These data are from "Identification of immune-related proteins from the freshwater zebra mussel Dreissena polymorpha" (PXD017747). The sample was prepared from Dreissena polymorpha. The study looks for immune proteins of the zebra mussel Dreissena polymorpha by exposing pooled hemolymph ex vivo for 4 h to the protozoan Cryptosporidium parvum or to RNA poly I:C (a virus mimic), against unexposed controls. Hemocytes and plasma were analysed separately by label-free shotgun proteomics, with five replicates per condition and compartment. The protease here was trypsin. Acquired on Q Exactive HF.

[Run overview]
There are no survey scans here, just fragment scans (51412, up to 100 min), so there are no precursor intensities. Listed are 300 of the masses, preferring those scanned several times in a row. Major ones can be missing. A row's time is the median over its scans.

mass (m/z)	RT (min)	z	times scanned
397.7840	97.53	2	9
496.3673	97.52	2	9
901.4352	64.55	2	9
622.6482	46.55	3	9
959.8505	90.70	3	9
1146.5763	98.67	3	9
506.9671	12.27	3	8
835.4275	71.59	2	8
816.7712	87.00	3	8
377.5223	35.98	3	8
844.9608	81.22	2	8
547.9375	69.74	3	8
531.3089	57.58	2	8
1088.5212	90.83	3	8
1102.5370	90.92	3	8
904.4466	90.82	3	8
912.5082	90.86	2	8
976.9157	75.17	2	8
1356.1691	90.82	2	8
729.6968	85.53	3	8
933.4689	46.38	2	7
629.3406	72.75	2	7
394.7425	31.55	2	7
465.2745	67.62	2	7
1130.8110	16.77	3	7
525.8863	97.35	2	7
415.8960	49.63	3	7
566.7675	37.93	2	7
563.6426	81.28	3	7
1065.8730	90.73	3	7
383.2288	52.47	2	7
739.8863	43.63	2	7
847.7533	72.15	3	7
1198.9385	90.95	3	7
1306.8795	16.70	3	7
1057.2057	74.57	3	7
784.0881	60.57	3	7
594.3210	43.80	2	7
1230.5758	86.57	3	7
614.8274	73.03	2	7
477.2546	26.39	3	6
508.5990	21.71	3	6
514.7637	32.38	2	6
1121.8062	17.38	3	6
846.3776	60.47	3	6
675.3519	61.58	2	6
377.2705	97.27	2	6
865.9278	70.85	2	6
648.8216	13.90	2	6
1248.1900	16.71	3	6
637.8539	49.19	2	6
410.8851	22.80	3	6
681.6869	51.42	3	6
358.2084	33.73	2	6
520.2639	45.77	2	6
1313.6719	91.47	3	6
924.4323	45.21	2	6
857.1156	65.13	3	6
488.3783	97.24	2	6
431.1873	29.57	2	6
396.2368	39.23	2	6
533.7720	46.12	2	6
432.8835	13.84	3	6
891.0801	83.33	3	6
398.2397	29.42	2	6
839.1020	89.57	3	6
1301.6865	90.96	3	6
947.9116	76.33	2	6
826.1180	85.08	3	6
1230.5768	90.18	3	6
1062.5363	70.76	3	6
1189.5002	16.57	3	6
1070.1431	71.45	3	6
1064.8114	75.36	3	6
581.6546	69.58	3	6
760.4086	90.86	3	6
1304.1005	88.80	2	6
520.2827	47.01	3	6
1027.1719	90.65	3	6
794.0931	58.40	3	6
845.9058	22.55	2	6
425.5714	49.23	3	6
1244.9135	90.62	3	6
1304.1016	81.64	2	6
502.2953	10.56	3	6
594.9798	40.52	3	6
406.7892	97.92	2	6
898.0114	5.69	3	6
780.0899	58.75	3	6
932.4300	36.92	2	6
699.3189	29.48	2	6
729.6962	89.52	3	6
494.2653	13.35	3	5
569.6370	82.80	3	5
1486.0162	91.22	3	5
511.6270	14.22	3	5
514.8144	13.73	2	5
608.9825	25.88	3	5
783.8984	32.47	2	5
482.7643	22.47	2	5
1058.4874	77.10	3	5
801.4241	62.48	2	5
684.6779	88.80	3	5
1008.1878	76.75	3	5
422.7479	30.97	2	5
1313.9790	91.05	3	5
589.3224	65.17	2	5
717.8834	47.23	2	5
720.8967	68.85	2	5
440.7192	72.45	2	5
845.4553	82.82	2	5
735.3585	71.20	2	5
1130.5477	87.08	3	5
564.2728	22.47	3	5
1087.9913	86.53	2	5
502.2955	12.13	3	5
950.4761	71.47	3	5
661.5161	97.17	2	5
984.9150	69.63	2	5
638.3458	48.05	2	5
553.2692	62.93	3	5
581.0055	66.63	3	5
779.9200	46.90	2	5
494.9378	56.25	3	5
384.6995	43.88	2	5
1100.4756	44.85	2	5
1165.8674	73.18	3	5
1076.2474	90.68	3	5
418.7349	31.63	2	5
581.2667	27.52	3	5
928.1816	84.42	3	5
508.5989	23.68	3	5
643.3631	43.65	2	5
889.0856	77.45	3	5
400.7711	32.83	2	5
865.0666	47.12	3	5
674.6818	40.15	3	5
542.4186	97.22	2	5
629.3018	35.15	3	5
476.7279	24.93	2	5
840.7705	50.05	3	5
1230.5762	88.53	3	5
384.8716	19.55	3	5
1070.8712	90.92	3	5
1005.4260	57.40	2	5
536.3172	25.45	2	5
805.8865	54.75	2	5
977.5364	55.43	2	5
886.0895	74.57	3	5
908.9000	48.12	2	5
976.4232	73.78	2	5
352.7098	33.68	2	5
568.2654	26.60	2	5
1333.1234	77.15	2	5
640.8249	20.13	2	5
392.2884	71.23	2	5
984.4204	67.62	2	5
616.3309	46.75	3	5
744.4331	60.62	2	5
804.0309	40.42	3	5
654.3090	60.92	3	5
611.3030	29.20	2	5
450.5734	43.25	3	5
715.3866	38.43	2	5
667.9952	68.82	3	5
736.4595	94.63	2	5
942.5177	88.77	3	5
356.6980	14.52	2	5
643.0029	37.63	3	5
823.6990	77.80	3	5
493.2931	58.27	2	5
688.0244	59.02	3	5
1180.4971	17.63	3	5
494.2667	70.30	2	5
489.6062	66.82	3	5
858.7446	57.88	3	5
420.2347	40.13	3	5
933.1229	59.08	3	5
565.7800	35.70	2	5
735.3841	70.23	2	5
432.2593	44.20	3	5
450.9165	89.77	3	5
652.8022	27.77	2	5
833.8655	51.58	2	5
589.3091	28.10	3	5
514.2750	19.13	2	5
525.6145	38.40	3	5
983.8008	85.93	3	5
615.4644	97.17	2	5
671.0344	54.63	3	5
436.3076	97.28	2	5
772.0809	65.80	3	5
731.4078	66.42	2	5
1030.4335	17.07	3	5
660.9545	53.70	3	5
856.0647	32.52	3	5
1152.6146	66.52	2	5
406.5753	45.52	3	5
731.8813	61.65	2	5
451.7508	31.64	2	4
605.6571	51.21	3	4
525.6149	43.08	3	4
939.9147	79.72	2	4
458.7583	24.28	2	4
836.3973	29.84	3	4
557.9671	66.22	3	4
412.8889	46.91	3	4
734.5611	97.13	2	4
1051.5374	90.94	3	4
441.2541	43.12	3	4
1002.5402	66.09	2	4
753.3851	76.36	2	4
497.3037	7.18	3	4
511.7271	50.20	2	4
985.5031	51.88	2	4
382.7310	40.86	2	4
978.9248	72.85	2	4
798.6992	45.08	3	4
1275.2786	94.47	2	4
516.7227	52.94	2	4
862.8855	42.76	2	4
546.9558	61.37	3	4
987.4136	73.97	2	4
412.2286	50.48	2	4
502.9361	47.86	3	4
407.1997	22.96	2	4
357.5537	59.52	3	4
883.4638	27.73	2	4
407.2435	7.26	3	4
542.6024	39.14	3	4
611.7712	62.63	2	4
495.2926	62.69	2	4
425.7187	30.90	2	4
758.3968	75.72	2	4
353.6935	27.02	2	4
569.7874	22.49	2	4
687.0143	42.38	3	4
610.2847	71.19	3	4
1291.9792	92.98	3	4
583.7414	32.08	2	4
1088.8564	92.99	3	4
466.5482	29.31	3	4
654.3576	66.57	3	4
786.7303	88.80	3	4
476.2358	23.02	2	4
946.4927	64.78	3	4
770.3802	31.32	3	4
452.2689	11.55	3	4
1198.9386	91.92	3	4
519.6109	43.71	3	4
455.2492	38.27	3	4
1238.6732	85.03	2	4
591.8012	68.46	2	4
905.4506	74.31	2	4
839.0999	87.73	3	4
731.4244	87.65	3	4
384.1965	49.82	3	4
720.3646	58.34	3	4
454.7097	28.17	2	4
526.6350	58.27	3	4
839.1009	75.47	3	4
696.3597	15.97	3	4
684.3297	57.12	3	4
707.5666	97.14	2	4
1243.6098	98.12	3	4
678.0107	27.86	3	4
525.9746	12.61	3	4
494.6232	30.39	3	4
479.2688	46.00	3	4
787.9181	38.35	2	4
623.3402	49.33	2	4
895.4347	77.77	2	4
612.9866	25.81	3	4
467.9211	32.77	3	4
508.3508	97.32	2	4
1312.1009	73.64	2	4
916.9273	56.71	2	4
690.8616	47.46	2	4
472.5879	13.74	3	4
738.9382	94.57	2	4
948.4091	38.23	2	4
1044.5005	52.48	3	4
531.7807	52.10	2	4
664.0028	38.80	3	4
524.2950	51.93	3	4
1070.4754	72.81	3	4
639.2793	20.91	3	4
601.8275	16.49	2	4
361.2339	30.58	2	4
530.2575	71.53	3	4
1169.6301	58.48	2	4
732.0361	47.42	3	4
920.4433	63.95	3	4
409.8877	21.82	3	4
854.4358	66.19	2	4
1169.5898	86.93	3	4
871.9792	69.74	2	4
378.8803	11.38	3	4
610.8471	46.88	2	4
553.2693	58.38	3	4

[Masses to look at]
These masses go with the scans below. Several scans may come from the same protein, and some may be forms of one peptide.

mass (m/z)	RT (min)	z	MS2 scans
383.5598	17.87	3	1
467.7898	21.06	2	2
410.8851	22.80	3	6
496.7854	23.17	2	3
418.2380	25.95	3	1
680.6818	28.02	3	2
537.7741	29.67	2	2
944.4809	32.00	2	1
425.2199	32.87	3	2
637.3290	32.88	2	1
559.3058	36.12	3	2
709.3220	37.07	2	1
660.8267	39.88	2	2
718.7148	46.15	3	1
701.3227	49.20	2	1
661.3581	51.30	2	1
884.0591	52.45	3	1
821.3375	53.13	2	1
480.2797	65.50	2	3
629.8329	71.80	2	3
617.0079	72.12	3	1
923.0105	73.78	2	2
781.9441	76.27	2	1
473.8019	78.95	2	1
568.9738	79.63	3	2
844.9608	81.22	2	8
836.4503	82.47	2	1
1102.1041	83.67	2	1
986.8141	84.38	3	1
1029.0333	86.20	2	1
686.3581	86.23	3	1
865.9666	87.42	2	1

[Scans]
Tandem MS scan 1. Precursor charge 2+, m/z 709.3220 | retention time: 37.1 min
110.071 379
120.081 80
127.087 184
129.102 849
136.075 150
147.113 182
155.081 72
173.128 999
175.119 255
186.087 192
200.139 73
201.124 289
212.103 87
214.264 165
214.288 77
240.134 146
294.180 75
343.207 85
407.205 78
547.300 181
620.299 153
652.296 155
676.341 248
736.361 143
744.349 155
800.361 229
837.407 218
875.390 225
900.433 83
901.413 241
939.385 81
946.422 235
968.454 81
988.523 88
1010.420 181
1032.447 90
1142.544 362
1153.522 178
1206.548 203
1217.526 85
What it could be: {"GGPPVAM[+15.9949]AMC[+57.0215]SAPR": "toss-up, 55%", "GGPPVAMAM[+15.9949]C[+57.0215]SAPR": "long shot, 35%"}
Protein: von Willebrand factor A domain-containing protein 5A-like (DPMN_108447, A0A9D4K8V2)
Identified fragments for the leading candidate: 175.12 y1, 212.10 b3, 343.21 y3, 620.30 y12-CH4SO++, 652.30 y12++, 875.39 y8-CH4SO, 939.39 y8, 946.42 y9-CH4SO, 1010.42 y9, 1142.54 y11-CH4SO, 1206.55 y11

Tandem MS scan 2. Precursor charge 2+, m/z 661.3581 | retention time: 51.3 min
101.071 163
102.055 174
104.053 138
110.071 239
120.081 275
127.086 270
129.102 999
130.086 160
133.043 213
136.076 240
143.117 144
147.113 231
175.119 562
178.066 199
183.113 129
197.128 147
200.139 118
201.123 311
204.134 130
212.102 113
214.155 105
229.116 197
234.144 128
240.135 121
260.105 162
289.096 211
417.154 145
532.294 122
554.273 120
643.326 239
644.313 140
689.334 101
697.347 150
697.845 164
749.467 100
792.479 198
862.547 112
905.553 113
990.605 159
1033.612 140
What it could be: {"C[+57.0215]QQIVAK[+43.0058]YIR": "long shot, 30%"}
Protein: Nucleoside phosphorylase domain-containing protein (DPMN_077983, A0A9D3YPN7), if the peptide is right
Identified fragments: 101.07 Imm-Q, 133.04 a1, 136.08 Imm-Y, 175.12 y1, 289.10 b2, 417.15 b3, 792.48 y6, 905.55 y7, 1033.61 y8

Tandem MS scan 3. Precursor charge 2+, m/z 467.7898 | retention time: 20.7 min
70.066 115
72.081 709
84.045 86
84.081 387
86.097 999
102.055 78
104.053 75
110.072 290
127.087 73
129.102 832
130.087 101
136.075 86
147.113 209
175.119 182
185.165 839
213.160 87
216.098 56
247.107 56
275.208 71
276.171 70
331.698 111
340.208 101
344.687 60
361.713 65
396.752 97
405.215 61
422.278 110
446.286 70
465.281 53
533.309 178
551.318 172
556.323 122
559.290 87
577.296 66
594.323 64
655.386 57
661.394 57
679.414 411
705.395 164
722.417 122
What it could be: {"VIK[+43.0058]EFKK": "likely, 75%", "[+43.0058]-VIKEFKK": "long shot, 15%"}
Protein: Calponin-homology (CH) domain-containing protein (DPMN_006175, A0A9D4RUM4)
Identified fragments for the leading candidate: 72.08 Imm-V, 84.05 Imm-E-H2O, 84.08 Imm-K-NH3, 86.10 Imm-L/I, 102.06 Imm-E, 129.10 y1-H2O, 130.09 y1-NH3, 147.11 y1, 185.17 a2, 213.16 b2, 275.21 y2, 276.17 internal FK, 361.71 y5++, 405.22 internal EFK, 422.28 y3, 533.31 y4-H2O, 551.32 y4, 705.40 y5-NH3, 722.42 y5

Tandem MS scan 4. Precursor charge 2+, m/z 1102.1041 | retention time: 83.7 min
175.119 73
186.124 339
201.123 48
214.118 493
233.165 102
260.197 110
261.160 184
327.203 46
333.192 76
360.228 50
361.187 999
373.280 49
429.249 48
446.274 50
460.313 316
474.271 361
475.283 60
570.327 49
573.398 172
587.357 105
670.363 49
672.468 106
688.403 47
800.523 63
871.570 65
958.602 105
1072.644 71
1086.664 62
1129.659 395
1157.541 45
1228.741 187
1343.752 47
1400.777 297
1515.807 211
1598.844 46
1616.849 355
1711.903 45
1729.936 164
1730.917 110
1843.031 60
What it could be: {"NVFLLTDGDVGNSAQVISLIK": "near certain, 99%"}
Protein: von Willebrand factor A domain-containing protein 5A-like (DPMN_108447, A0A9D4K8V2)
Identified fragments: 186.12 a2, 201.12 internal IS, 214.12 b2, 233.17 internal FL-CO, 260.20 y2, 261.16 internal FL, 333.19 a3, 360.23 internal VFL, 361.19 b3, 373.28 y3, 446.27 a4, 460.31 y4, 474.27 b4, 570.33 b5-NH3, 573.40 y5, 587.36 b5, 672.47 y6, 688.40 b6, 800.52 y7, 871.57 y8, 958.60 y9, 1072.64 y10, 1129.66 y11, 1228.74 y12, 1343.75 y13, 1400.78 y14, 1515.81 y15, 1598.84 y16-H2O, 1616.85 y16, 1729.94 y17, 1843.03 y18

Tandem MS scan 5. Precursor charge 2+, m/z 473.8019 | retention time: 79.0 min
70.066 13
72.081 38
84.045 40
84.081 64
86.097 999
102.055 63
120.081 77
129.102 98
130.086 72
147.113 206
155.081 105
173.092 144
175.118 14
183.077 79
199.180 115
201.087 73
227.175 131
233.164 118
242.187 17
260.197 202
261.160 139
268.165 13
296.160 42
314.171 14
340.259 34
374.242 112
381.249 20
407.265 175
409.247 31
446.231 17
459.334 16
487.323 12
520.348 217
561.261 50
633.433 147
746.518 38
What it could be: {"EALLLFLK": "near certain, 99%"}
Protein: von Willebrand factor A domain-containing protein 5A-like (DPMN_108447, A0A9D4K8V2)
Identified fragments: 84.05 Imm-E-H2O, 84.08 Imm-K-NH3, 86.10 Imm-L/I, 102.06 a1, 120.08 Imm-F, 129.10 y1-H2O, 130.09 y1-NH3, 147.11 y1, 173.09 a2, 183.08 b2-H2O, 199.18 internal LL-CO, 201.09 b2, 227.18 internal LL, 233.16 internal LF-CO, 242.19 y2-H2O, 260.20 y2, 261.16 internal LF, 296.16 b3-H2O, 314.17 b3, 340.26 internal LLL, 374.24 internal LLF, 407.27 y3, 409.25 b4-H2O, 520.35 y4, 633.43 y5, 746.52 y6

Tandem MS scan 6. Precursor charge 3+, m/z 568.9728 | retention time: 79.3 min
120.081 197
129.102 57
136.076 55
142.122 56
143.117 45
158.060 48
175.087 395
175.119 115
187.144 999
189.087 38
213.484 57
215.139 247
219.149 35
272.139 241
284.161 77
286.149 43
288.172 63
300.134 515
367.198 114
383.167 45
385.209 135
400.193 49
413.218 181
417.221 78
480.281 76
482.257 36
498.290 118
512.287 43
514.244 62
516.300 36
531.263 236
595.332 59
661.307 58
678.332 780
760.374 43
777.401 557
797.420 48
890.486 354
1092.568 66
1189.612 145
What it could be: {"TITSIPW[+15.9949]IVFNNQR": "very likely, 85%"}
Protein: Uncharacterized protein (DPMN_037633, A0A9D4MFQ2)
Identified fragments: 120.08 Imm-F, 175.12 y1, 187.14 a2, 189.09 internal TS, 215.14 b2, 272.14 internal PW[+15.9949]-CO, 286.15 y2-NH3, 300.13 internal PW[+15.9949], 385.21 b4-H2O, 400.19 y3-NH3, 413.22 internal IPW[+15.9949], 417.22 y3, 498.29 b5-H2O, 512.29 internal PW[+15.9949]IV, 516.30 b5, 531.26 y4, 661.31 y5-NH3, 678.33 y5, 760.37 y6-NH3, 777.40 y6, 797.42 b7-H2O, 890.49 y7, 1092.57 y8, 1189.61 y9

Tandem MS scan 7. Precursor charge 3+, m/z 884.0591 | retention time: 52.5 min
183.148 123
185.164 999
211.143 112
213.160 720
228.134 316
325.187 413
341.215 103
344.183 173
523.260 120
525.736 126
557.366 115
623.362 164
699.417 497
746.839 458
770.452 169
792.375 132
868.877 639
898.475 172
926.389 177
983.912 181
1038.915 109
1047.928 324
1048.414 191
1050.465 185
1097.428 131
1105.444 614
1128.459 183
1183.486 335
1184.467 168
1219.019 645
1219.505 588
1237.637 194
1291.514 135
What it could be: {"VLAGVDENDEDVVEDEEGMGRSER at M+1": "very likely, 90%"}
Protein: protein-serine/threonine phosphatase (DPMN_040456, A0A9D4HV18)
Identified fragments: 185.16 a2, 213.16 b2, 228.13 internal AGV, 341.22 b4, 525.74 y9++, 746.84 y13++, 792.38 y7, 868.88 y15++, 926.39 y16++, 1038.92 y18-H2O++, 1047.93 y18++, 1050.47 y9, 1105.44 y19++, 1183.49 y21++, 1219.02 y22++

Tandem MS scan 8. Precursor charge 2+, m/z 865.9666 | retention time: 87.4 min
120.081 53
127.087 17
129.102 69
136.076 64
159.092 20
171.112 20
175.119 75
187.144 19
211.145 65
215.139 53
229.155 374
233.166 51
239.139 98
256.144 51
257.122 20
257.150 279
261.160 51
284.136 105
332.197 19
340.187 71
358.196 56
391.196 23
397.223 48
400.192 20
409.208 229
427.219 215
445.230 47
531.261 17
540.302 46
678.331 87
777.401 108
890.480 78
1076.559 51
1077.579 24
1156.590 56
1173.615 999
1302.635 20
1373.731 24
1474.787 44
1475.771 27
Relative to scan 6, the neutral mass is about 26.02 Da heavier. Recurring here: scan 6's y1, y4, y5, y6 and y7.
What it could be: {"[+42.0106]-TITSIPWIVFNNQR": "very likely, 85%"}
Protein: Uncharacterized protein (DPMN_037633, A0A9D4MFQ2)
Identified fragments: 120.08 Imm-F, 159.09 Imm-W, 175.12 y1, 187.14 internal IT-CO, 211.15 internal IP, 215.14 internal IT, 229.16 a2, 239.14 b2-H2O, 257.15 b2, 340.19 b3-H2O, 358.20 b3, 397.22 internal IPW, 400.19 y3-NH3, 427.22 b4-H2O, 445.23 b4, 531.26 y4, 540.30 b5-H2O, 678.33 y5, 777.40 y6, 890.48 y7, 1076.56 y8, 1156.59 y9-NH3, 1173.62 y9, 1373.73 y11, 1474.79 y12

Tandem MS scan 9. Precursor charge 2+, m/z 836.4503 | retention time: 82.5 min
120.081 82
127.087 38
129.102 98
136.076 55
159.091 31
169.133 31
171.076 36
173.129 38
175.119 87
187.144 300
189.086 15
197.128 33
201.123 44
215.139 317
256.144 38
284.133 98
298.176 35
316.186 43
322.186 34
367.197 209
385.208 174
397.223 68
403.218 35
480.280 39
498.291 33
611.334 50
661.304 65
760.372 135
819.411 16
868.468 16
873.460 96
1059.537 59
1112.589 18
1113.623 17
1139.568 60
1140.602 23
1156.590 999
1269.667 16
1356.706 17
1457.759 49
What it could be: {"TITSIPWIVFNN[-17.0265]QR": "long shot, 30%", "TITSIPWIVFN[-17.0265]NQR": "long shot, 30%", "TITSIPWIVFNNQ[-17.0265]R": "long shot, 10%"}
Protein: Uncharacterized protein (DPMN_037633, A0A9D4MFQ2), if the peptide is right
Identified fragments for the leading candidate: 120.08 Imm-F, 159.09 Imm-W, 171.08 internal TS-H2O, 173.13 internal SI-CO, 175.12 y1, 187.14 a2, 189.09 internal TS, 197.13 b2-H2O, 201.12 internal SI, 215.14 b2, 298.18 b3-H2O, 316.19 b3, 385.21 b4-H2O, 397.22 internal IPW, 403.22 b4, 498.29 b5-H2O, 661.30 y5, 760.37 y6, 873.46 y7, 1059.54 y8, 1139.57 y9-NH3, 1156.59 y9, 1269.67 y10, 1356.71 y11, 1457.76 y12

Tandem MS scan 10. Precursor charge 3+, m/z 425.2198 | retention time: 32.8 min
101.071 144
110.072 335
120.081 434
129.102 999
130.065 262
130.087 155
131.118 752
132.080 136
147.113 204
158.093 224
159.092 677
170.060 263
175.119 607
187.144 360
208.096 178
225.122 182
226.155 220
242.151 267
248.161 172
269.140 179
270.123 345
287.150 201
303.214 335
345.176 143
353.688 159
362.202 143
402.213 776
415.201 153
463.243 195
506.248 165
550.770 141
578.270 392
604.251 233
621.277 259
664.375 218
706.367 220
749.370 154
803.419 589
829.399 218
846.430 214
What it could be: none found

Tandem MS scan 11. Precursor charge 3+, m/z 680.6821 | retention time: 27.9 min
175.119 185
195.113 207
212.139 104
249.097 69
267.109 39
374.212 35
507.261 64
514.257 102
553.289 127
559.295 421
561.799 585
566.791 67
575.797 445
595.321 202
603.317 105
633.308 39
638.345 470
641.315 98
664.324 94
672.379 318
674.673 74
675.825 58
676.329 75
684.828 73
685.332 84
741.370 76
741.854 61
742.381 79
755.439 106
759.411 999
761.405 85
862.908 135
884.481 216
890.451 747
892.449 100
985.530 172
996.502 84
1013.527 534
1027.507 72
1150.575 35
What it could be: none found

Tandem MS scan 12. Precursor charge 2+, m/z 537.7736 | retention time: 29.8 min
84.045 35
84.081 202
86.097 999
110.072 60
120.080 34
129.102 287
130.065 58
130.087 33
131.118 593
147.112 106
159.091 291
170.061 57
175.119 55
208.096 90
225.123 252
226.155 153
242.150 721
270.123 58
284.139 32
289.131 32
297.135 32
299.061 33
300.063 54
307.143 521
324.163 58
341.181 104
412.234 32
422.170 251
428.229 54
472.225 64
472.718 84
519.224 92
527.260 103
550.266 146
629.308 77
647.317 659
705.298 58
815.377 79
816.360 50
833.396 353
What it could be: {"LQWPKDC[+57.0215]K": "near certain, 99%"}
Protein: Uncharacterized protein (DPMN_037633, A0A9D4MFQ2)
Identified fragments: 84.05 Imm-Q-NH3, 84.08 Imm-K-NH3, 86.10 Imm-L/I, 129.10 y1-H2O, 130.09 y1-NH3, 147.11 y1, 159.09 Imm-W, 225.12 b2-NH3, 226.16 internal PK, 242.15 b2, 284.14 internal WP, 289.13 y2-H2O, 307.14 y2, 324.16 y5++, 341.18 internal PKD, 412.23 internal WPK, 422.17 y3, 428.23 b3, 472.23 y7-H2O++, 472.72 y7-NH3++, 527.26 internal WPKD, 550.27 y4, 629.31 y5-H2O, 647.32 y5, 833.40 y6

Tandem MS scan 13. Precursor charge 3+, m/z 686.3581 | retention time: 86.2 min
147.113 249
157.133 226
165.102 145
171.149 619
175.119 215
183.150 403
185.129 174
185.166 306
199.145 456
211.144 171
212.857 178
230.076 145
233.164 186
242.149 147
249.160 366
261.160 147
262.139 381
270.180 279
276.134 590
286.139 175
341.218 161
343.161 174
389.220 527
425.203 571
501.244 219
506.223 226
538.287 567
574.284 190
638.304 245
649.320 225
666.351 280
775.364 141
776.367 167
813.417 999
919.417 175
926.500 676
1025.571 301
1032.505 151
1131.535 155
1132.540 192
What it could be: {"LYNDLQDGLVIFQLYDK": "near certain, 99%"}
Protein: Calponin-homology (CH) domain-containing protein (DPMN_006175, A0A9D4RUM4)
Identified fragments: 147.11 y1, 230.08 internal ND, 233.16 internal IF-CO, 242.15 internal LQ, 249.16 a2, 261.16 internal IF, 262.14 y2, 270.18 internal GLV, 276.13 internal FQ, 286.14 internal DGL, 343.16 internal NDL, 389.22 internal IFQ, 425.20 y3, 506.22 b4, 538.29 y4, 649.32 y5-NH3, 666.35 y5, 813.42 y6, 919.42 b8, 926.50 y7, 1025.57 y8, 1032.51 b9

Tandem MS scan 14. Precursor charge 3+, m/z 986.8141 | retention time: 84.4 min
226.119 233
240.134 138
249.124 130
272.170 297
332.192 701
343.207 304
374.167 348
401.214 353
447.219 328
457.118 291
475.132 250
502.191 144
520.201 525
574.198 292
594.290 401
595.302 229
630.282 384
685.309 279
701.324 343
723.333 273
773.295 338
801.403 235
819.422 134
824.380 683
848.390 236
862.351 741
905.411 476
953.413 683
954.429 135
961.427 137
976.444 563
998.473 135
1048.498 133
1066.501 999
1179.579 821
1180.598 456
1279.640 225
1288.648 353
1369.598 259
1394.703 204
What it could be: {"GTVTFIAEPGSYDINDVILETEFDGQK": "very likely, 90%"}
Protein: H(+)-transporting two-sector ATPase (DPMN_076051, A0A9D3YIE1)
Identified fragments: 240.13 b3-H2O, 332.19 y3, 447.22 y4, 520.20 internal PGSYD, 594.29 y5, 723.33 y6, 801.40 b8-H2O, 819.42 b8, 824.38 y7, 953.41 y8, 1048.50 y9-H2O, 1066.50 y9, 1179.58 y10

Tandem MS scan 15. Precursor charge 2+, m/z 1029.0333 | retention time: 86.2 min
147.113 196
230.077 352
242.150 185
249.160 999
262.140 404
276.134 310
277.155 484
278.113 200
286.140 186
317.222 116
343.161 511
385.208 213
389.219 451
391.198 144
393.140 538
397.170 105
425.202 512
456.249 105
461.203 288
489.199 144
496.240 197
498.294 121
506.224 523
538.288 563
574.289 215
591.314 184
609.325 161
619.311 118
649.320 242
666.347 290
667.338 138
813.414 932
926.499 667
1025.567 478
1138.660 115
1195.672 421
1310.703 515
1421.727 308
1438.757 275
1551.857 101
Same neutral mass as scan 13, at another charge and at about the same time. Recurring here: that scan's y1, y2, y3, y4, y5, y6, y7 and y8.
What it could be: {"LYNDLQDGLVIFQLYDK": "near certain, 99%"}
Protein: Calponin-homology (CH) domain-containing protein (DPMN_006175, A0A9D4RUM4)
Identified fragments: 147.11 y1, 230.08 internal ND, 242.15 internal LQ, 249.16 a2, 262.14 y2, 276.13 internal FQ, 277.16 b2, 278.11 internal YN, 286.14 internal DGL, 343.16 internal NDL, 385.21 internal DGLV, 389.22 internal IFQ, 391.20 b3, 393.14 internal YND, 425.20 y3, 489.20 b4-NH3, 506.22 b4, 538.29 y4, 591.31 a5, 619.31 b5, 649.32 y5-NH3, 666.35 y5, 813.41 y6, 926.50 y7, 1025.57 y8, 1138.66 y9, 1195.67 y10, 1310.70 y11, 1421.73 y12-NH3, 1438.76 y12

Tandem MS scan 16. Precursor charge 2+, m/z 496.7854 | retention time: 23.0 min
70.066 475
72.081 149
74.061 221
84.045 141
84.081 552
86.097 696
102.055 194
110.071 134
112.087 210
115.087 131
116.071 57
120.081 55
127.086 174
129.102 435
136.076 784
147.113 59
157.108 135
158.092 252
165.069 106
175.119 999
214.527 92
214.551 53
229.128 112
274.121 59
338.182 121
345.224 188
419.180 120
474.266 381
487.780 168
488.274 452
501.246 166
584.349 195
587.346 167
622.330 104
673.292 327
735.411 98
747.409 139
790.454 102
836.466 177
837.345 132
What it could be: {"RTLVNYAR": "near certain, 99%"}
Protein: Uncharacterized protein (DPMN_037633, A0A9D4MFQ2)
Identified fragments: 72.08 Imm-V, 74.06 Imm-T, 86.10 Imm-L/I, 112.09 Imm-R-NH3, 136.08 Imm-Y, 157.11 y1-H2O, 158.09 y1-NH3, 175.12 y1, 229.13 y2-NH3, 487.78 prec-H2O++, 488.27 prec-NH3++, 584.35 b5, 622.33 y5, 735.41 y6, 747.41 b6, 836.47 y7

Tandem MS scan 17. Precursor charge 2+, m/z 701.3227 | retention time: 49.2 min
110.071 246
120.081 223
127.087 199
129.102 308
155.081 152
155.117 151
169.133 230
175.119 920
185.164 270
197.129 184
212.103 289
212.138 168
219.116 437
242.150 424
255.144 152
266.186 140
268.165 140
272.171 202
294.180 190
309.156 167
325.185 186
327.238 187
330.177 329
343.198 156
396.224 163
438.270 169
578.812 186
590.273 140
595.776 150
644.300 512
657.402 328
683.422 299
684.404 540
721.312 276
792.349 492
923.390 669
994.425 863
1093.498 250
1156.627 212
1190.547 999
What it could be: {"GGPPVAMAMC[+57.0215]SAPR": "near certain, 99%"}
Protein: von Willebrand factor A domain-containing protein 5A-like (DPMN_108447, A0A9D4K8V2)
Identified fragments: 127.09 internal GP-CO, 155.08 internal GP, 169.13 internal PV-CO, 175.12 y1, 197.13 internal PV, 212.10 b3, 255.14 y2-NH3, 268.17 internal PVA, 272.17 y2, 294.18 internal PPV, 309.16 b4, 590.27 y5, 595.78 y11++, 644.30 y12++, 721.31 y6, 792.35 y7, 923.39 y8, 994.43 y9, 1093.50 y10, 1190.55 y11

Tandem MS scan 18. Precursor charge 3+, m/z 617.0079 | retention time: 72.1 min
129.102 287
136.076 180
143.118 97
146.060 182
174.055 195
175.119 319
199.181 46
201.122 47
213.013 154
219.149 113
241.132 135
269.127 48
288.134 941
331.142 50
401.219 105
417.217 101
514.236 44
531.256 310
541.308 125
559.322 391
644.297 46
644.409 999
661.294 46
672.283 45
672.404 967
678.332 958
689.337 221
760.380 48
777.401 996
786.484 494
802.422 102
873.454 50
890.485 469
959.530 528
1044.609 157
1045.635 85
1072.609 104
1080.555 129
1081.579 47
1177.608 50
Relative to scan 8, the neutral mass is about 118.08 Da heavier. Shared peaks include scan 8's y1, y4, y5, y6 and y7.
What it could be: {"RTITSIPW[+3.9949]IVFNNQR": "very likely, 90%"}
Protein: Uncharacterized protein (DPMN_037633, A0A9D4MFQ2)
Identified fragments: 175.12 y1, 201.12 internal SI, 241.13 b2-NH3, 288.13 internal PW[+3.9949], 401.22 internal IPW[+3.9949], 417.22 y3, 514.24 y4-NH3, 531.26 y4, 541.31 b5-H2O, 559.32 b5, 644.41 a6, 672.40 b6, 678.33 y5, 760.38 y6-NH3, 777.40 y6, 873.45 y7-NH3, 890.49 y7, 959.53 b8, 1072.61 b9, 1080.56 y8, 1177.61 y9

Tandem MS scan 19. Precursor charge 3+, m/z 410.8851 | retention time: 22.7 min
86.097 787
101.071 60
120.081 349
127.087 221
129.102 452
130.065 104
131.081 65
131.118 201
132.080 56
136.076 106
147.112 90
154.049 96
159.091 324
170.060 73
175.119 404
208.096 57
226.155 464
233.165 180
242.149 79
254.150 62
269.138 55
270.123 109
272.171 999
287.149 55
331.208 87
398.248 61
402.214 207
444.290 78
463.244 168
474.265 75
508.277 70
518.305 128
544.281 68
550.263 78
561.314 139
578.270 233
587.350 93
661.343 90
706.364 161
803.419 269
Relative to scan 12, the neutral mass is about 156.10 Da heavier. Recurring here: that scan's b2. Moved by the same mass, divided by the ion's charge: scan 12's y2 to 463.24 (y3 here), y3 to 578.27 (y4 here), y4 to 706.36 (y5 here), y5 to 803.42 (y6 here), y5++ to 402.21 (y6++ here).
What it could be: {"LQWPKDC[+57.0215]KR": "near certain, 99%"}
Protein: Uncharacterized protein (DPMN_037633, A0A9D4MFQ2)
Identified fragments: 86.10 Imm-L/I, 101.07 Imm-Q, 159.09 Imm-W, 175.12 y1, 242.15 b2, 402.21 y6++, 463.24 y3, 578.27 y4, 706.36 y5, 803.42 y6

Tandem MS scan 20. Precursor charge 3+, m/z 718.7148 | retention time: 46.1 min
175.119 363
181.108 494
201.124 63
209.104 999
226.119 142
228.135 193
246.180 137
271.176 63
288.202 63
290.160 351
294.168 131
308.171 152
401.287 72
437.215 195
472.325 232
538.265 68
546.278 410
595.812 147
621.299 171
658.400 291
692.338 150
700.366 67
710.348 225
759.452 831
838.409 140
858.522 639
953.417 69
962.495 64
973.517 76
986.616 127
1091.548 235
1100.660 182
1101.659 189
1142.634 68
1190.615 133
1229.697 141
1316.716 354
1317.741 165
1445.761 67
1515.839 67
What it could be: {"HAVETTAQSENKVTWAIIR": "near certain, 99%"}
Protein: H(+)-transporting two-sector ATPase (DPMN_076051, A0A9D3YIE1)
Identified fragments: 175.12 y1, 181.11 a2, 201.12 internal VT, 209.10 b2, 271.18 y2-NH3, 288.20 y2, 290.16 b3-H2O, 308.17 b3, 401.29 y3, 437.22 b4, 472.33 y4, 538.27 b5, 621.30 b6-H2O, 658.40 y5, 692.34 b7-H2O, 710.35 b7, 759.45 y6, 838.41 b8, 858.52 y7, 973.52 y17++, 986.62 y8, 1100.66 y9, 1101.66 y9 M+1, 1229.70 y10, 1316.72 y11, 1515.84 y13

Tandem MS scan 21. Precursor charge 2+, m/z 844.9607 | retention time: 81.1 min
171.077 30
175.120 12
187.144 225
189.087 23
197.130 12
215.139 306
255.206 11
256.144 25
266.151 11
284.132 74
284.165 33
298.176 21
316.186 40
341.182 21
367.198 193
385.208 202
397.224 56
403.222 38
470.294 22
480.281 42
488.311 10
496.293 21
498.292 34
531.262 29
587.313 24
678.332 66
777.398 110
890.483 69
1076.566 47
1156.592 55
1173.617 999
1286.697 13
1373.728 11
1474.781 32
Compared with scan 6, this peptide measures about 15.99 Da lighter. The peaks in common include that scan's b2, y1, y4, y5, y6 and y7. Moved by the same mass: that scan's y8 to 1076.57, y9 to 1173.62.
What it could be: {"TITSIPWIVFNNQR": "near certain, 99%"}
Protein: Uncharacterized protein (DPMN_037633, A0A9D4MFQ2)
Identified fragments: 171.08 internal TS-H2O, 175.12 y1, 187.14 a2, 189.09 internal TS, 197.13 b2-H2O, 215.14 b2, 298.18 b3-H2O, 316.19 b3, 385.21 b4-H2O, 397.22 internal IPW, 403.22 b4, 496.29 internal PWIV, 498.29 b5-H2O, 531.26 y4, 587.31 y9++, 678.33 y5, 777.40 y6, 890.48 y7, 1076.57 y8, 1156.59 y9-NH3, 1173.62 y9, 1286.70 y10, 1373.73 y11, 1474.78 y12

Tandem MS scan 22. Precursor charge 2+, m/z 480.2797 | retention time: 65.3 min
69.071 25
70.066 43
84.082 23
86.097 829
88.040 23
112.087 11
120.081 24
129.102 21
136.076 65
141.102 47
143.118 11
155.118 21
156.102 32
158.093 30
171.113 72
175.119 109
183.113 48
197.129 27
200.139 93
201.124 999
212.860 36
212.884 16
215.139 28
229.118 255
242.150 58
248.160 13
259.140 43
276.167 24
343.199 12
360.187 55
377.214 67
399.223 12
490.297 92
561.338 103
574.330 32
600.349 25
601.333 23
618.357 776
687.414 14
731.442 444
What it could be: {"DIIGALTTR": "near certain, 99%"}
Protein: Uncharacterized protein (DPMN_037633, A0A9D4MFQ2)
Identified fragments: 86.10 Imm-L/I, 88.04 a1, 112.09 Imm-R-NH3, 143.12 internal IG-CO, 158.09 y1-NH3, 171.11 internal IG, 175.12 y1, 197.13 internal LT-H2O, 201.12 a2, 215.14 internal LT, 229.12 b2, 242.15 internal IGA, 259.14 y2-NH3, 276.17 y2, 343.20 internal GALT, 360.19 y3-NH3, 377.21 y3, 399.22 b4, 490.30 y4, 561.34 y5, 600.35 y6-H2O, 601.33 y6-NH3, 618.36 y6, 731.44 y7

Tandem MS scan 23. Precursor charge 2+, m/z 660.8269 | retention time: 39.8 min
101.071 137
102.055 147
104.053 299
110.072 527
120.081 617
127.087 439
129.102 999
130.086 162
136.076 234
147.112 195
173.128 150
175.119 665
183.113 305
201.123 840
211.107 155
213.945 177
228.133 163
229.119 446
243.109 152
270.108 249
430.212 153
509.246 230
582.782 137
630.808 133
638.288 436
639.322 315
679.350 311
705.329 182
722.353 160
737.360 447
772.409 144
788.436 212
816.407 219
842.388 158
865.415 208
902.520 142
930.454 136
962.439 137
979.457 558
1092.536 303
What it could be: {"EVINQVENGYR": "very likely, 90%"}
Protein: Serine-threonine/tyrosine-protein kinase catalytic domain-containing protein (DPMN_083915, A0A9D3YDH1)
Identified fragments: 101.07 Imm-Q, 102.06 a1, 136.08 Imm-Y, 175.12 y1, 201.12 a2, 211.11 b2-H2O, 228.13 internal IN, 229.12 b2, 243.11 internal NQ, 509.25 y4, 638.29 y5, 737.36 y6, 865.42 y7, 962.44 y8-NH3, 979.46 y8, 1092.54 y9

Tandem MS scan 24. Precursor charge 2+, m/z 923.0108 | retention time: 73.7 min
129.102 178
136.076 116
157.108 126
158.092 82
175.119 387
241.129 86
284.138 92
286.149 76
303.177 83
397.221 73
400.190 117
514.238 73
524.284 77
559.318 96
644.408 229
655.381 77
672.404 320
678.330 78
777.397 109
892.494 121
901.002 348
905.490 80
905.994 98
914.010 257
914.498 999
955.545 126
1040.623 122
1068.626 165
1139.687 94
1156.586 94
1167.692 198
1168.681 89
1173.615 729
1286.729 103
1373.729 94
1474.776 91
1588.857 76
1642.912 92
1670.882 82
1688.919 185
Against scan 18, this peptide measures about 3.99 Da lighter. Shared peaks include that scan's b5, b6, y1, y5 and y6. Shifted by that mass: that scan's b8 to 955.55, b9 to 1068.63, y9 to 1173.62.
What it could be: {"RTITSIPWIVFNNQR": "near certain, 99%"}
Protein: Uncharacterized protein (DPMN_037633, A0A9D4MFQ2)
Identified fragments: 157.11 y1-H2O, 158.09 y1-NH3, 175.12 y1, 241.13 b2-NH3, 284.14 internal PW, 286.15 y2-NH3, 303.18 y2, 397.22 internal IPW, 400.19 y3-NH3, 514.24 y4-NH3, 559.32 b5, 644.41 a6, 655.38 b6-NH3, 672.40 b6, 678.33 y5, 777.40 y6, 914.01 prec-H2O++, 914.50 prec-NH3++, 955.55 b8, 1040.62 a9, 1068.63 b9, 1139.69 a10, 1156.59 y9-NH3, 1167.69 b10, 1173.62 y9, 1373.73 y11, 1474.78 y12, 1642.91 a14, 1670.88 b14, 1688.92 y14

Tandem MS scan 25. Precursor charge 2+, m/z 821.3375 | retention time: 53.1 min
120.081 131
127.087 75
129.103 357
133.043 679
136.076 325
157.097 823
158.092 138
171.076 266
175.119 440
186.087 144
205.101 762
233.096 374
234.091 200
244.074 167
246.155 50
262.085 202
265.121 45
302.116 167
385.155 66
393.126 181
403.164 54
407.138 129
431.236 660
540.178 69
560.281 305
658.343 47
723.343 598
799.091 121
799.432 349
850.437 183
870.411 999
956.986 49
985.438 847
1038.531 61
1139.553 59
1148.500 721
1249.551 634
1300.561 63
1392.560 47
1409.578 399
What it could be: {"TMC[+57.0215]TYDFYEGQAR": "near certain, 99%"}
Protein: Nucleoside phosphorylase domain-containing protein (DPMN_077983, A0A9D3YPN7)
Identified fragments: 120.08 Imm-F, 133.04 Imm-C(cam), 136.08 Imm-Y, 158.09 y1-NH3, 175.12 y1, 186.09 internal GQ, 205.10 a2, 233.10 b2, 234.09 internal C[+57.0215]T-CO, 244.07 internal C[+57.0215]T-H2O, 246.16 y2, 262.09 internal C[+57.0215]T, 265.12 internal TY, 393.13 b3, 431.24 y4, 540.18 internal C[+57.0215]TYD, 560.28 y5, 723.34 y6, 870.41 y7, 985.44 y8, 1148.50 y9, 1249.55 y10, 1392.56 y11-NH3, 1409.58 y11

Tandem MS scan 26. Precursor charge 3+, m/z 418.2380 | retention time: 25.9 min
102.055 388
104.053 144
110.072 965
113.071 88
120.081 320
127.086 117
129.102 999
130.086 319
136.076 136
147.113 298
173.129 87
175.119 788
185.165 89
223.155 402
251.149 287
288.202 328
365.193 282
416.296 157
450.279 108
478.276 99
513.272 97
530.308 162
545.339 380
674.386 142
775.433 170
What it could be: {"HIGGLTEEKLR": "near certain, 99%"}
Protein: 2'-phosphotransferase (DPMN_174376, A0A9D4III6)
Identified fragments: 102.06 Imm-E, 110.07 Imm-H, 175.12 y1, 223.16 a2, 251.15 b2, 288.20 y2, 365.19 b4, 416.30 y3, 450.28 a5, 478.28 b5, 545.34 y4, 674.39 y5, 775.43 y6

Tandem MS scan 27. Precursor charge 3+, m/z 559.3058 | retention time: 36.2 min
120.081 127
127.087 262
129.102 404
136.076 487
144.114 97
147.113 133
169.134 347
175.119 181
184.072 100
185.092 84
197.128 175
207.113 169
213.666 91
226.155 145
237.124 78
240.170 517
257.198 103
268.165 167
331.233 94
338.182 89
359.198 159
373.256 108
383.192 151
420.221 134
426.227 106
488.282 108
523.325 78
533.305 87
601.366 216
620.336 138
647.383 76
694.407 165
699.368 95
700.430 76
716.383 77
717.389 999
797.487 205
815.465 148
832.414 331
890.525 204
What it could be: {"YADSKDKAPVIDVVR": "very likely, 90%"}
Protein: Large ribosomal subunit protein uL15 (DPMN_008500, A0A9D4RZA9)
Identified fragments: 136.08 Imm-Y, 175.12 y1, 207.11 a2, 268.17 internal APV, 373.26 y3, 488.28 y4, 601.37 y5, 700.43 y6, 797.49 y7

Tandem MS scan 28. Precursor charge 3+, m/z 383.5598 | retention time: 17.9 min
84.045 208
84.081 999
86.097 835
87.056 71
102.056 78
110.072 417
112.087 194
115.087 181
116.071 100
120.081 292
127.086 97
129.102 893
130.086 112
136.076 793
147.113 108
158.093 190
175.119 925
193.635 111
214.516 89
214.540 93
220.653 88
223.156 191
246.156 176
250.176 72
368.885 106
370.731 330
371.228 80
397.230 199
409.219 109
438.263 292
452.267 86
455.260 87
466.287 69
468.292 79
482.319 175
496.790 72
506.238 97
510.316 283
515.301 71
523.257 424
What it could be: {"RRTLVNYAR": "near certain, 99%"}
Protein: Uncharacterized protein (DPMN_037633, A0A9D4MFQ2)
Identified fragments: 86.10 Imm-L/I, 87.06 Imm-N, 112.09 Imm-R-NH3, 136.08 Imm-Y, 158.09 y1-NH3, 175.12 y1, 246.16 y2, 370.73 b6++, 397.23 b3-NH3, 409.22 y3, 452.27 b7++, 496.79 y8++, 506.24 y4-NH3, 510.32 b4-NH3, 523.26 y4

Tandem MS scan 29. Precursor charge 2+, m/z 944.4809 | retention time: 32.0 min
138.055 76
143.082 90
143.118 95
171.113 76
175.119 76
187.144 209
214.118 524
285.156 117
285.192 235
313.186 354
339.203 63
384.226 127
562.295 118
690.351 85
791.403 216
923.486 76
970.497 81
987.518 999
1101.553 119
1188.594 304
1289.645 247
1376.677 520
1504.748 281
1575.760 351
What it could be: {"AAAVAQSTSNPVTQGTTGAR": "near certain, 99%"}
Protein: Casein kinase I isoform alpha (DPMN_179721, A0A9D4IJT7)
Identified fragments: 143.08 b2, 143.12 internal AV-CO, 171.11 internal AV, 175.12 y1, 214.12 b3, 285.19 a4, 313.19 b4, 384.23 b5, 562.30 y6, 690.35 y7, 791.40 y8, 970.50 y10-NH3, 987.52 y10, 1101.55 y11, 1188.59 y12, 1289.65 y13, 1376.68 y14, 1504.75 y15, 1575.76 y16

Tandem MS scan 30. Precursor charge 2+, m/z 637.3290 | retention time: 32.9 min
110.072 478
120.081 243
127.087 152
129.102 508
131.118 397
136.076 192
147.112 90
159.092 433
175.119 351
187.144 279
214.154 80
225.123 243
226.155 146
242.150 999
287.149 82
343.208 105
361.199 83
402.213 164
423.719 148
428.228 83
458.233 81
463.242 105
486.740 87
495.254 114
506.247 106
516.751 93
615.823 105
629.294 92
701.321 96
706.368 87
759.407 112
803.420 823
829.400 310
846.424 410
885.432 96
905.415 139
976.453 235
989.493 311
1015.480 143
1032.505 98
What it could be: {"LQWPK[+43.0058]DC[+57.0215]KR": "toss-up, 50%", "LQWPKDC[+57.0215]K[+43.0058]R": "long shot, 30%"}
Protein: Uncharacterized protein (DPMN_037633, A0A9D4MFQ2), if the peptide is right
Identified fragments for the leading candidate: 159.09 Imm-W, 175.12 y1, 214.15 a2, 225.12 b2-NH3, 242.15 b2, 423.72 y6++, 428.23 b3, 463.24 y3, 516.75 y7++, 829.40 y6-NH3, 846.42 y6, 1015.48 y7-NH3, 1032.51 y7

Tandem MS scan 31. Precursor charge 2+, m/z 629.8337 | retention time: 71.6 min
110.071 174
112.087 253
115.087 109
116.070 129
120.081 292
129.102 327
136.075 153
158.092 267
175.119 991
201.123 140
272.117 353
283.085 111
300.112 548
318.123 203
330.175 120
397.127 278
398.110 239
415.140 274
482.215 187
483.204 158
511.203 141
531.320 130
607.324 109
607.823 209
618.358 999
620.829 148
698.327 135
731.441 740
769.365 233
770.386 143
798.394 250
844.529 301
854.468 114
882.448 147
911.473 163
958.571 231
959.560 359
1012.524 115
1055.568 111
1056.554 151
Relative to scan 22, this peptide measures about 299.11 Da heavier. Recurring here: scan 22's y1, y6 and y7. Moved by the same mass: that scan's b4 to 698.33 (b6 here).
What it could be: {"C[+39.9949]RDIIGALTTR": "likely, 75%"}
Protein: Uncharacterized protein (DPMN_037633, A0A9D4MFQ2), if the peptide is right
Identified fragments: 112.09 Imm-R-NH3, 158.09 y1-NH3, 175.12 y1, 272.12 a2, 283.09 b2-NH3, 300.11 b2, 397.13 b3-H2O, 398.11 b3-NH3, 415.14 b3, 618.36 y6, 620.83 prec-H2O++, 698.33 b6, 731.44 y7, 769.37 b7, 844.53 y8, 882.45 b8, 959.56 y9

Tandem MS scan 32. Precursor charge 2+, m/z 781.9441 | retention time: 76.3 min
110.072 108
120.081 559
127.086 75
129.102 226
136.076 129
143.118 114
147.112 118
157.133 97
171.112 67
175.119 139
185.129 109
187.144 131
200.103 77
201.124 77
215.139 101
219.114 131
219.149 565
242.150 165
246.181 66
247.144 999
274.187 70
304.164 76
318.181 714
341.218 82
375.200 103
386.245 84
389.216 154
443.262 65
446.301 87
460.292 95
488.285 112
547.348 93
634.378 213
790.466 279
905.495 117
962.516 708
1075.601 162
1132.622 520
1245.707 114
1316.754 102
What it could be: {"VFALGIGDGVSTSLVK": "near certain, 99%"}
Protein: von Willebrand factor A domain-containing protein 5A-like (DPMN_108447, A0A9D4K8V2)
Identified fragments: 120.08 Imm-F, 129.10 y1-H2O, 143.12 internal LG-CO, 147.11 y1, 157.13 internal AL-CO, 171.11 internal LG, 185.13 internal AL, 201.12 internal SL, 219.11 internal FA, 219.15 a2, 242.15 internal ALG, 246.18 y2, 247.14 b2, 318.18 b3, 341.22 internal LGIG, 389.22 internal FALG, 446.30 y4, 460.29 a5, 488.29 b5, 547.35 y5, 634.38 y6, 790.47 y8, 905.50 y9, 962.52 y10, 1075.60 y11, 1132.62 y12, 1245.71 y13, 1316.75 y14

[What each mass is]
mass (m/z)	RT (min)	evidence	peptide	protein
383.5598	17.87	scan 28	RRTLVNYAR	Uncharacterized protein (A0A9D4MFQ2)
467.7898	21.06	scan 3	VIK[+43.0058]EFKK (site uncertain)	Calponin-homology (CH) domain-containing protein (A0A9D4RUM4)
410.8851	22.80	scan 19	LQWPKDC[+57.0215]KR	Uncharacterized protein (A0A9D4MFQ2)
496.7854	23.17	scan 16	RTLVNYAR	Uncharacterized protein (A0A9D4MFQ2)
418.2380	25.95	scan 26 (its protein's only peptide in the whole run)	HIGGLTEEKLR	2'-phosphotransferase (A0A9D4III6) (rests on one peptide)
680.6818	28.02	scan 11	unknown	-
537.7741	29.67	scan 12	LQWPKDC[+57.0215]K	Uncharacterized protein (A0A9D4MFQ2)
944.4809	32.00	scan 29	AAAVAQSTSNPVTQGTTGAR	Casein kinase I isoform alpha (A0A9D4IJT7)
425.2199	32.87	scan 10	unknown	-
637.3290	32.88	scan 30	LQWPK[+43.0058]DC[+57.0215]KR (only a guess)	Uncharacterized protein (A0A9D4MFQ2), if the peptide is right
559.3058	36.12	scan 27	YADSKDKAPVIDVVR	Large ribosomal subunit protein uL15 (A0A9D4RZA9)
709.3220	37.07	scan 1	GGPPVAM[+15.9949]AMC[+57.0215]SAPR (site uncertain)	von Willebrand factor A domain-containing protein 5A-like (A0A9D4K8V2)
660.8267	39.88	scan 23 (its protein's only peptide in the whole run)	EVINQVENGYR	Serine-threonine/tyrosine-protein kinase catalytic domain-containing protein (A0A9D3YDH1) (rests on one peptide)
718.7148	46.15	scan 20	HAVETTAQSENKVTWAIIR	H(+)-transporting two-sector ATPase (A0A9D3YIE1)
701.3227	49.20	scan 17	GGPPVAMAMC[+57.0215]SAPR	von Willebrand factor A domain-containing protein 5A-like (A0A9D4K8V2)
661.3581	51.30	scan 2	C[+57.0215]QQIVAK[+43.0058]YIR (only a guess)	Nucleoside phosphorylase domain-containing protein (A0A9D3YPN7), if the peptide is right
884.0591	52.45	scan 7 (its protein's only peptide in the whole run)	VLAGVDENDEDVVEDEEGMGRSER at M+1	protein-serine/threonine phosphatase (A0A9D4HV18) (rests on one peptide)
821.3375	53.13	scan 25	TMC[+57.0215]TYDFYEGQAR	Nucleoside phosphorylase domain-containing protein (A0A9D3YPN7)
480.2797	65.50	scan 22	DIIGALTTR	Uncharacterized protein (A0A9D4MFQ2)
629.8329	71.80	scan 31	C[+39.9949]RDIIGALTTR (uncertain)	Uncharacterized protein (A0A9D4MFQ2), if the peptide is right
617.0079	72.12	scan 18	RTITSIPW[+3.9949]IVFNNQR	Uncharacterized protein (A0A9D4MFQ2)
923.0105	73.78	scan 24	RTITSIPWIVFNNQR	Uncharacterized protein (A0A9D4MFQ2)
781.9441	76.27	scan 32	VFALGIGDGVSTSLVK	von Willebrand factor A domain-containing protein 5A-like (A0A9D4K8V2)
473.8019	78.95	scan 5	EALLLFLK	von Willebrand factor A domain-containing protein 5A-like (A0A9D4K8V2)
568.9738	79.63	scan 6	TITSIPW[+15.9949]IVFNNQR	Uncharacterized protein (A0A9D4MFQ2)
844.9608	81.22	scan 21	TITSIPWIVFNNQR	Uncharacterized protein (A0A9D4MFQ2)
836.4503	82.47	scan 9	TITSIPWIVFNN[-17.0265]QR (only a guess)	Uncharacterized protein (A0A9D4MFQ2), if the peptide is right
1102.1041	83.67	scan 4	NVFLLTDGDVGNSAQVISLIK	von Willebrand factor A domain-containing protein 5A-like (A0A9D4K8V2)
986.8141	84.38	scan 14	GTVTFIAEPGSYDINDVILETEFDGQK	H(+)-transporting two-sector ATPase (A0A9D3YIE1)
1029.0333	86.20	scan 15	LYNDLQDGLVIFQLYDK	Calponin-homology (CH) domain-containing protein (A0A9D4RUM4)
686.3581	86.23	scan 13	LYNDLQDGLVIFQLYDK	Calponin-homology (CH) domain-containing protein (A0A9D4RUM4)
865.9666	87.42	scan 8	[+42.0106]-TITSIPWIVFNNQR	Uncharacterized protein (A0A9D4MFQ2)

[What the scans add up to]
- Scans 1, 4, 5, 17 and 32: 4 peptides of von Willebrand factor A domain-containing protein 5A-like (DPMN_108447, A0A9D4K8V2). These scans cover residues 308-315, 384-404, 412-427 and 660-673 of its 675 residues.
- Scans 3, 13 and 15: 2 peptides of Calponin-homology (CH) domain-containing protein (DPMN_006175, A0A9D4RUM4). These scans cover residues 13-29 and 40-46 of its 58 residues.
- Scans 6, 8, 12, 16, 18, 19, 21, 22, 24 and 28: 7 peptides of Uncharacterized protein (DPMN_037633, A0A9D4MFQ2). These scans cover residues 39-55, 77-91 and 94-102 of its 134 residues. Scans 9, 30 and 31 may belong here too.
- Scans 14 and 20: 2 peptides of H(+)-transporting two-sector ATPase (DPMN_076051, A0A9D3YIE1). These scans cover residues 179-205 and 558-576 of its 622 residues.